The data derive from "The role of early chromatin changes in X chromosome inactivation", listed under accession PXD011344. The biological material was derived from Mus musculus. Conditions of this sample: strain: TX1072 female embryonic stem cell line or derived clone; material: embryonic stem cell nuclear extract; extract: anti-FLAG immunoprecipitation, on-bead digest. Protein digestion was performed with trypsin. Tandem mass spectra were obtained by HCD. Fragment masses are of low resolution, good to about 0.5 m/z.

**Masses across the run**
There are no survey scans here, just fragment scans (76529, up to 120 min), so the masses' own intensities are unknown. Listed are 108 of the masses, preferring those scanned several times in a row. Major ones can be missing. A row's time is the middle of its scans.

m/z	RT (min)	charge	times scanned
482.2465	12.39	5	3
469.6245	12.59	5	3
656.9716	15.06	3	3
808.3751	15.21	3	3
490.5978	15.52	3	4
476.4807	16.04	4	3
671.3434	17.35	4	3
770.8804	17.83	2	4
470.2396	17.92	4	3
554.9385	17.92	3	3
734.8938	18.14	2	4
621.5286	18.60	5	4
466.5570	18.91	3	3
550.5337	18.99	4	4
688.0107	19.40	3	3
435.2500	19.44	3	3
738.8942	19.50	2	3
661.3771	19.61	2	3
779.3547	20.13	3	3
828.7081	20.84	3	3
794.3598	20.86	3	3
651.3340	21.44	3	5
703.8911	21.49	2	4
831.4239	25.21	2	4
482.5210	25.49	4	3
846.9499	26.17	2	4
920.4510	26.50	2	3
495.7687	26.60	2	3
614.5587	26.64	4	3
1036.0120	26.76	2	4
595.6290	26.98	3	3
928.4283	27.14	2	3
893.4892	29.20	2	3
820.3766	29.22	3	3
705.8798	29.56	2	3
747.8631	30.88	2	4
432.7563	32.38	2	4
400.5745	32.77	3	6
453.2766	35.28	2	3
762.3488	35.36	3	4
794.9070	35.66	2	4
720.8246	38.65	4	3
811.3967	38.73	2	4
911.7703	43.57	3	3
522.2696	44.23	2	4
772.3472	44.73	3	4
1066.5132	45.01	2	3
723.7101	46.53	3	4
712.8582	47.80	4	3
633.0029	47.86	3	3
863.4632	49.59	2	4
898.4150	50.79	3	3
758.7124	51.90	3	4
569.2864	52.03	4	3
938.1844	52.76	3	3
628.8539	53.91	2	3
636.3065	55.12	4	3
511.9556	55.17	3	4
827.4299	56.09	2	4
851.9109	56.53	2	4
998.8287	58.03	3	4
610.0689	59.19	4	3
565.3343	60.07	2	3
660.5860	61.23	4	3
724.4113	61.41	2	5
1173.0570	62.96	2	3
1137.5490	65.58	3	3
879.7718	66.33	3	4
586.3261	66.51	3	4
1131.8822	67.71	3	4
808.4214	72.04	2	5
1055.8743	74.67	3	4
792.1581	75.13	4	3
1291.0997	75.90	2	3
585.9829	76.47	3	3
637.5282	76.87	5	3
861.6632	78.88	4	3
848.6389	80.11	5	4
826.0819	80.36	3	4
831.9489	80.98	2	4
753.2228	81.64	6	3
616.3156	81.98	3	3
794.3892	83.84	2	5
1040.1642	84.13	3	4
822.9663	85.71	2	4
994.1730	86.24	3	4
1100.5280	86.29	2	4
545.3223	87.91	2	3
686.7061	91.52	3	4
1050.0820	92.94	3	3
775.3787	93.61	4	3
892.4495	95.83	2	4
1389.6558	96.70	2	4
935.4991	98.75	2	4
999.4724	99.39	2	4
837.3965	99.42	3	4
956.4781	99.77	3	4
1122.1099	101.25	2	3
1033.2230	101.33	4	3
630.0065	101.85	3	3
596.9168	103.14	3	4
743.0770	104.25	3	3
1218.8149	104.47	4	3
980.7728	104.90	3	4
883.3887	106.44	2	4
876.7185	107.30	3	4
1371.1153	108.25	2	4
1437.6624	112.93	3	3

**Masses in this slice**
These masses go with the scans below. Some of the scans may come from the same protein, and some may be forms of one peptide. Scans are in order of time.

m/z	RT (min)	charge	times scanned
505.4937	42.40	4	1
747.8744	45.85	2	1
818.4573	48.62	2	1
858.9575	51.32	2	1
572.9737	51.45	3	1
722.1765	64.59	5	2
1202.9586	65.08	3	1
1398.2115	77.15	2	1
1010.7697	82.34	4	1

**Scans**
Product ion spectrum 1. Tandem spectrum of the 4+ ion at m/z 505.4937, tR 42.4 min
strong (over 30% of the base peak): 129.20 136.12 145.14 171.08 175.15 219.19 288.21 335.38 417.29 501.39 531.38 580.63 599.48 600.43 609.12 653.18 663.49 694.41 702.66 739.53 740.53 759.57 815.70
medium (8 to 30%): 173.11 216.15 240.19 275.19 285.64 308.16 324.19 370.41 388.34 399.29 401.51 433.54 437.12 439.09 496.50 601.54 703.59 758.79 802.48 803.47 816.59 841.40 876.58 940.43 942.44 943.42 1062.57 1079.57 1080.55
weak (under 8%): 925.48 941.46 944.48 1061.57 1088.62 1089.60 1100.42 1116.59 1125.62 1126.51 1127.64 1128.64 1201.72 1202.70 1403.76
Interpreted peaks: [(175.15, "y1"), (288.21, "y2"), (417.29, "y3"), (531.38, "y5"), (609.12, "y12^2"), (758.79, "y15^2"), (653.18, "b13^2"), (399.29, "y3-18 or b4-18"), (501.39, "precursor-18^4")]
Peptide: ESEASTPTATEAEALGGELR, probability 90%
Protein: FERM domain-containing protein 5 (Frmd5, Q6P5H6)

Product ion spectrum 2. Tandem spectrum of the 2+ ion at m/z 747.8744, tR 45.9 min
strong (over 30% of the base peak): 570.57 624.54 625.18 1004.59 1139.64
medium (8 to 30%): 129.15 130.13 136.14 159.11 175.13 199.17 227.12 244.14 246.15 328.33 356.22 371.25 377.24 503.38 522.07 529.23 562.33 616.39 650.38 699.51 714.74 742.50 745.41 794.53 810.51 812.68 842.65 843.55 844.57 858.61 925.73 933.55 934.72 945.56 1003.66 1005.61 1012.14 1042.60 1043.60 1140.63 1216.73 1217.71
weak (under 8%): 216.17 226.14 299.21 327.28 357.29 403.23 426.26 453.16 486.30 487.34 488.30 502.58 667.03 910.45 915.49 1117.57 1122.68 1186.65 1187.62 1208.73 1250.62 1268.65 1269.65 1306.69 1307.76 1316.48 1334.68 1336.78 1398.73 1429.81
Interpreted peaks: [(175.13, "y1"), (246.15, "y2"), (487.34, "y4"), (616.39, "y5"), (745.41, "y6"), (858.61, "y7"), (945.56, "y8"), (1042.60, "y9"), (522.07, "y9^2"), (1139.64, "y10"), (570.57, "y10^2"), (1268.65, "y11"), (699.51, "y12^2"), (227.12, "b2"), (356.22, "b3"), (453.16, "b4"), (1122.68, "y10-17"), (1250.62, "y11-18"), (199.17, "a2"), (328.33, "a3"), (1043.60, "y9 13C"), (1140.63, "y10 13C"), (1269.65, "y11 13C")]
Peptide: PEEPPSLEELQAR, probability 99%
Protein: Isoform 2 of Pleckstrin homology domain-containing family A member 7 (Plekha7, Q3UIL6-2) (or a close relative)

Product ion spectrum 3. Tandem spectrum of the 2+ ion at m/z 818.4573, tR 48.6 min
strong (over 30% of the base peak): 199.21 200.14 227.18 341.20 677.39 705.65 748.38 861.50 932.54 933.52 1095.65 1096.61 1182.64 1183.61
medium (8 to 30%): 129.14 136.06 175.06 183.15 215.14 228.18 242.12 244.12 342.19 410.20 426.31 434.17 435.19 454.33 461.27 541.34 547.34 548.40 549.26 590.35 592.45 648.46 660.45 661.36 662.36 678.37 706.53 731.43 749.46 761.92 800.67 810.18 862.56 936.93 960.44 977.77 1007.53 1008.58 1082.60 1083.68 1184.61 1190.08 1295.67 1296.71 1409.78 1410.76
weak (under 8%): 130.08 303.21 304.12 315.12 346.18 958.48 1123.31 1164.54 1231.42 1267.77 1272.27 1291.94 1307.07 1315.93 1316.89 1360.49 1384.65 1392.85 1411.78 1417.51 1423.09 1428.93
Interpreted peaks: [(175.06, "y1"), (303.21, "y2"), (461.27, "y4"), (590.35, "y5"), (677.39, "y6"), (748.38, "y7"), (861.50, "y8"), (932.54, "y9"), (1095.65, "y10"), (1182.64, "y11"), (1295.67, "y12"), (648.46, "y12^2"), (1409.78, "y13"), (705.65, "y13^2"), (761.92, "y14^2"), (227.18, "b2"), (341.20, "b3"), (454.33, "b4"), (541.34, "b5"), (1164.54, "y11-18"), (1392.85, "y13-17"), (199.21, "a2"), (426.31, "a4"), (731.43, "y7-17 or b14^2"), (136.06, "immonium Y"), (678.37, "y6 13C"), (749.46, "y7 13C"), (862.56, "y8 13C"), (1096.61, "y10 13C"), (1183.61, "y11 13C"), (1296.71, "y12 13C"), (1410.76, "y13 13C")]
Peptide: IINISYALASEASKR, probability 99%
Protein: Isoform 2 of Pleckstrin homology domain-containing family A member 7 (Plekha7, Q3UIL6-2) (or a close relative)

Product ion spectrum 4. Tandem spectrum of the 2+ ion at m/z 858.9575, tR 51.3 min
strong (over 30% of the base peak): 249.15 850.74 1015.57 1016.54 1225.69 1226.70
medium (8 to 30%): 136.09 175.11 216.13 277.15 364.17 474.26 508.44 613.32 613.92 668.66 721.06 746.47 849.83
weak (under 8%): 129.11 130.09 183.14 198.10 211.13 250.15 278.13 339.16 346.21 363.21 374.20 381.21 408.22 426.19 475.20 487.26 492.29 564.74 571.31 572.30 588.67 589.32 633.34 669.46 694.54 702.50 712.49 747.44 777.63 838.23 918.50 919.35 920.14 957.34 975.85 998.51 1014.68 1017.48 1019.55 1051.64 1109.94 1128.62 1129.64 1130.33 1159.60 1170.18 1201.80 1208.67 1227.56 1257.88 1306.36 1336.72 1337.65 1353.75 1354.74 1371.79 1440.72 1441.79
Interpreted peaks: [(175.11, "y1"), (633.34, "y5"), (746.47, "y6"), (918.50, "y8"), (1015.57, "y9"), (508.44, "y9^2"), (1128.62, "y10"), (564.74, "y10^2"), (1225.69, "y11"), (613.32, "y11^2"), (1440.72, "y13"), (721.06, "y13^2"), (777.63, "y14^2"), (277.15, "b2"), (364.17, "b3"), (492.29, "b4"), (589.32, "b5"), (702.50, "b6"), (998.51, "y9-17"), (1208.67, "y11-17"), (1336.72, "y12-17"), (668.66, "y12-18^2"), (346.21, "b3-18"), (474.26, "b4-18"), (571.31, "b5-18"), (572.30, "b5-17"), (249.15, "a2"), (849.83, "precursor-18^2"), (747.44, "y6 13C"), (919.35, "y8 13C"), (1016.54, "y9 13C"), (1129.64, "y10 13C"), (1226.70, "y11 13C"), (1337.65, "y12-17 13C"), (1441.79, "y13 13C")]
Peptide: YLSQPLPGDLGSWKR, probability 99%
Protein: Isoform 2 of Pleckstrin homology domain-containing family A member 7 (Plekha7, Q3UIL6-2) (or a close relative)

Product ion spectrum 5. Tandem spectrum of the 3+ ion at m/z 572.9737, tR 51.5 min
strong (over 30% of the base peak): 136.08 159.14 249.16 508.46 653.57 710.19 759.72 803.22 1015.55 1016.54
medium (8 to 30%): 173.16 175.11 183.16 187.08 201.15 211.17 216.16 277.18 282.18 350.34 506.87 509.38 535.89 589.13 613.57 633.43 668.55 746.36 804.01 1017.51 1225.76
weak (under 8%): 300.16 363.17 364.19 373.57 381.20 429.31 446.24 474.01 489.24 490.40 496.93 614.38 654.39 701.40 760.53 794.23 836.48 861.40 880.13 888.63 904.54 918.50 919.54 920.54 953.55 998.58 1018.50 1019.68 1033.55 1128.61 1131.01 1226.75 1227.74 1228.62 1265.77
Same neutral mass as scan 4, at another charge and at about the same time. The peaks in common include scan 4's y5, y6, y8, y9, y9^2, y10, y11 and y11^2.
Interpreted peaks: [(175.11, "y1"), (489.24, "y3"), (633.43, "y5"), (746.36, "y6"), (861.40, "y7"), (918.50, "y8"), (1015.55, "y9"), (508.46, "y9^2"), (1128.61, "y10"), (1225.76, "y11"), (613.57, "y11^2"), (277.18, "b2"), (364.19, "b3"), (589.13, "b5"), (1228.62, "b12"), (998.58, "y9-17"), (668.55, "y12-18^2"), (249.16, "a2"), (282.18, "y7-18^3 or y7-17^3"), (136.08, "immonium Y"), (159.14, "immonium W"), (919.54, "y8 13C"), (1016.54, "y9 13C"), (1226.75, "y11 13C")]
Peptide: YLSQPLPGDLGSWKR, probability 99%
Protein: Isoform 2 of Pleckstrin homology domain-containing family A member 7 (Plekha7, Q3UIL6-2) (or a close relative)

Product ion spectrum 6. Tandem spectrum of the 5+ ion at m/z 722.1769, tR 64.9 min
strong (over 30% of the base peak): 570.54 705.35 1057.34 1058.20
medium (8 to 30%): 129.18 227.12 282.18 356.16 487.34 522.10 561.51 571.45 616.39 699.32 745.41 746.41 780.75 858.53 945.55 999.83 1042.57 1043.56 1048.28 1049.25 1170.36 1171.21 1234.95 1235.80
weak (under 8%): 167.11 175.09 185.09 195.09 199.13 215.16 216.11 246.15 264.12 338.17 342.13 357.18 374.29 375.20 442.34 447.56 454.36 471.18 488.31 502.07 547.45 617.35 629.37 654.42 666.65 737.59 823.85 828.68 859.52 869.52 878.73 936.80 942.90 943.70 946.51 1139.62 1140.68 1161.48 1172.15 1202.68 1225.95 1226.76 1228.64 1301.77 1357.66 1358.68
Compared with scan 2, the neutral mass is about 2112.11 Da heavier. The peaks in common include scan 2's y5, y6, y7, y8, y9, y9^2, y10 and y10^2.
Interpreted peaks: [(175.09, "y1"), (246.15, "y2"), (374.29, "y3"), (487.34, "y4"), (616.39, "y5"), (745.41, "y6"), (858.53, "y7"), (945.55, "y8"), (1042.57, "y9"), (522.10, "y9^2"), (1139.62, "y10"), (570.54, "y10^2"), (878.73, "b15^2"), (999.83, "b17^2"), (1057.34, "b18^2"), (705.35, "b18^3"), (1170.36, "b20^2"), (780.75, "b20^3"), (1234.95, "b21^2"), (356.16, "y3-18"), (869.52, "b15-18^2"), (1048.28, "b18-18^2"), (215.16, "a2"), (699.32, "y12^2 or b18-18^3"), (488.31, "y4 13C"), (617.35, "y5 13C"), (746.41, "y6 13C"), (859.52, "y7 13C"), (946.51, "y8 13C"), (1043.56, "y9 13C"), (1140.68, "y10 13C")]
Peptide: ELSKPEKVSIPERYVELDPEEPPSLEELQAR, probability 98%
Protein: Isoform 2 of Pleckstrin homology domain-containing family A member 7 (Plekha7, Q3UIL6-2) (or a close relative)

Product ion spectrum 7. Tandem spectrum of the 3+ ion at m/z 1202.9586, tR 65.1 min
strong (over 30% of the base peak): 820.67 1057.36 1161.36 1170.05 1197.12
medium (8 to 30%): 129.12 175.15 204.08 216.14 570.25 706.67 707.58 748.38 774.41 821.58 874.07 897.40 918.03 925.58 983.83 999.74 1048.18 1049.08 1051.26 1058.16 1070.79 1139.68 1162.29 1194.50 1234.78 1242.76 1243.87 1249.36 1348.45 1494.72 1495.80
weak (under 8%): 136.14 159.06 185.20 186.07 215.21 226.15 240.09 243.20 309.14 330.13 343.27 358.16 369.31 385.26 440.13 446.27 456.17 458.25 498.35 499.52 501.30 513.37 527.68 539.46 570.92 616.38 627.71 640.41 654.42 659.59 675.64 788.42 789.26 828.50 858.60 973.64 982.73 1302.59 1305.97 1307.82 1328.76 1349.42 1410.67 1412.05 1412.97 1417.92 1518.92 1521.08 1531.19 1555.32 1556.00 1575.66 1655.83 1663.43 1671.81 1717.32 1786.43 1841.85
Same neutral mass as scan 6, in a different charge state and at about the same time. Shared peaks include scan 6's b17^2, b20^2, b21^2, y1, y5, y7, y10 and y10^2.
Interpreted peaks: [(175.15, "y1"), (616.38, "y5"), (858.60, "y7"), (1139.68, "y10"), (570.25, "y10^2"), (1494.72, "y13"), (1348.45, "y23^2"), (243.20, "b2"), (330.13, "b3"), (458.25, "b4"), (456.17, "b8^2"), (999.74, "b17^2"), (1170.05, "b20^2"), (1234.78, "b21^2"), (1048.18, "b18-18^2"), (1161.36, "b20-18^2"), (215.21, "a2"), (1057.36, "b18^2 or y18^2"), (1197.12, "precursor-18^3"), (136.14, "immonium Y"), (1495.80, "y13 13C")]
Peptide: ELSKPEKVSIPERYVELDPEEPPSLEELQAR, probability 90%
Protein: Isoform 2 of Pleckstrin homology domain-containing family A member 7 (Plekha7, Q3UIL6-2) (or a close relative)

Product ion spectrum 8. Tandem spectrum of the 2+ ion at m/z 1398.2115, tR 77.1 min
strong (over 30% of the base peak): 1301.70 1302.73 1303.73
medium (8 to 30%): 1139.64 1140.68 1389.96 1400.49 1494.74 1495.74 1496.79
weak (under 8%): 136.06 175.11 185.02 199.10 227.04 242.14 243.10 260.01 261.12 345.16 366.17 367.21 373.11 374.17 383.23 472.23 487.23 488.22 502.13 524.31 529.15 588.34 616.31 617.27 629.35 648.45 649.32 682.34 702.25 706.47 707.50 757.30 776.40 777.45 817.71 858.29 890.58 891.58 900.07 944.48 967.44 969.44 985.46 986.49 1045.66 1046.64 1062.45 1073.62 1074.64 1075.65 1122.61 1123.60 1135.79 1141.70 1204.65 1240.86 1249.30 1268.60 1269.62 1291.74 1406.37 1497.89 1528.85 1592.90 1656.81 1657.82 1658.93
Compared with scan 6, this peptide measures about 811.44 Da lighter. Shared peaks include scan 6's y1, y3, y4, y5 and y10.
Interpreted peaks: [(175.11, "y1"), (374.17, "y3"), (487.23, "y4"), (616.31, "y5"), (1139.64, "y10"), (1268.60, "y11"), (1494.74, "y13"), (1135.79, "y19^2"), (1073.62, "b9"), (1301.70, "b11"), (1656.81, "b14"), (1122.61, "y10-17"), (1389.96, "precursor-17^2"), (488.22, "y4 13C"), (1074.64, "b9 13C"), (1123.60, "y10-17 13C"), (1140.68, "y10 13C"), (1657.82, "b14 13C")]
Peptide: VSIPERYVELDPEEPPSLEELQAR, probability 99%
Protein: Isoform 2 of Pleckstrin homology domain-containing family A member 7 (Plekha7, Q3UIL6-2) (or a close relative)

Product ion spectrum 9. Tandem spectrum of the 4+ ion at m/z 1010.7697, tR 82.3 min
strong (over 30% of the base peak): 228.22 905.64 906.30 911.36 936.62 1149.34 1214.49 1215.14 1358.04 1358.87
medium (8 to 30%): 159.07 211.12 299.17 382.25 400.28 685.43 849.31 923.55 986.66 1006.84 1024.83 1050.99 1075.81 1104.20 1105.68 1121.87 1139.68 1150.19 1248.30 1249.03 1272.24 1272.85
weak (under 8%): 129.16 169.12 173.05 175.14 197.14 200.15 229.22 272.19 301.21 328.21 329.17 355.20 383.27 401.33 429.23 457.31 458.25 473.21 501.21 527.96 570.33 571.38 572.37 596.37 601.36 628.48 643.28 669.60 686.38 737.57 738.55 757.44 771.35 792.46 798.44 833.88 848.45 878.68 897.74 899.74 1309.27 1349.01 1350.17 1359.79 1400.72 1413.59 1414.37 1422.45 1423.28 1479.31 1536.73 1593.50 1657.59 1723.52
Interpreted peaks: [(175.14, "y1"), (601.36, "y5"), (301.21, "y5^2"), (527.96, "y9^2"), (1309.27, "y22^2"), (1358.04, "y23^2"), (905.64, "y23^3"), (1422.45, "y24^2"), (986.66, "y25^3"), (1024.83, "y26^3"), (1149.34, "y29^3"), (1248.30, "y32^3"), (228.22, "b2"), (299.17, "b3"), (400.28, "b4"), (596.37, "b6"), (211.12, "b2-17"), (382.25, "b4-18"), (200.15, "a2"), (1105.68, "y28^3 or y19^2")]
Peptide: VQATPVMELDLEPQDYDLDISRELSKPEKVSIPER, probability 90%
Protein: Isoform 2 of Pleckstrin homology domain-containing family A member 7 (Plekha7, Q3UIL6-2) (or a close relative)

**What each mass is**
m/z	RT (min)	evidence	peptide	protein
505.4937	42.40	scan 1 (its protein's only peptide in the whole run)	ESEASTPTATEAEALGGELR	Frmd5 (rests on one peptide)
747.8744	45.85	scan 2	PEEPPSLEELQAR	Plekha7 (or a close relative)
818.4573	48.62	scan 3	IINISYALASEASKR	Plekha7 (or a close relative)
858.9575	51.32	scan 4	YLSQPLPGDLGSWKR	Plekha7 (or a close relative)
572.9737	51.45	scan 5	YLSQPLPGDLGSWKR	Plekha7 (or a close relative)
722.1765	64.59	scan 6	ELSKPEKVSIPERYVELDPEEPPSLEELQAR	Plekha7 (or a close relative)
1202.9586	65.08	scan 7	ELSKPEKVSIPERYVELDPEEPPSLEELQAR	Plekha7 (or a close relative)
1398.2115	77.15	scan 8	VSIPERYVELDPEEPPSLEELQAR	Plekha7 (or a close relative)
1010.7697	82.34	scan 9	VQATPVMELDLEPQDYDLDISRELSKPEKVSIPER	Plekha7 (or a close relative)

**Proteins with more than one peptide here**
- Scans 2, 3, 4, 5, 6, 7, 8 and 9: 6 peptides of Isoform 2 of Pleckstrin homology domain-containing family A member 7 (Plekha7, Q3UIL6-2). These scans cover residues 1105-1119, 1146-1198 and 1240-1254 of its 1266 residues. Each could also come from a close relative.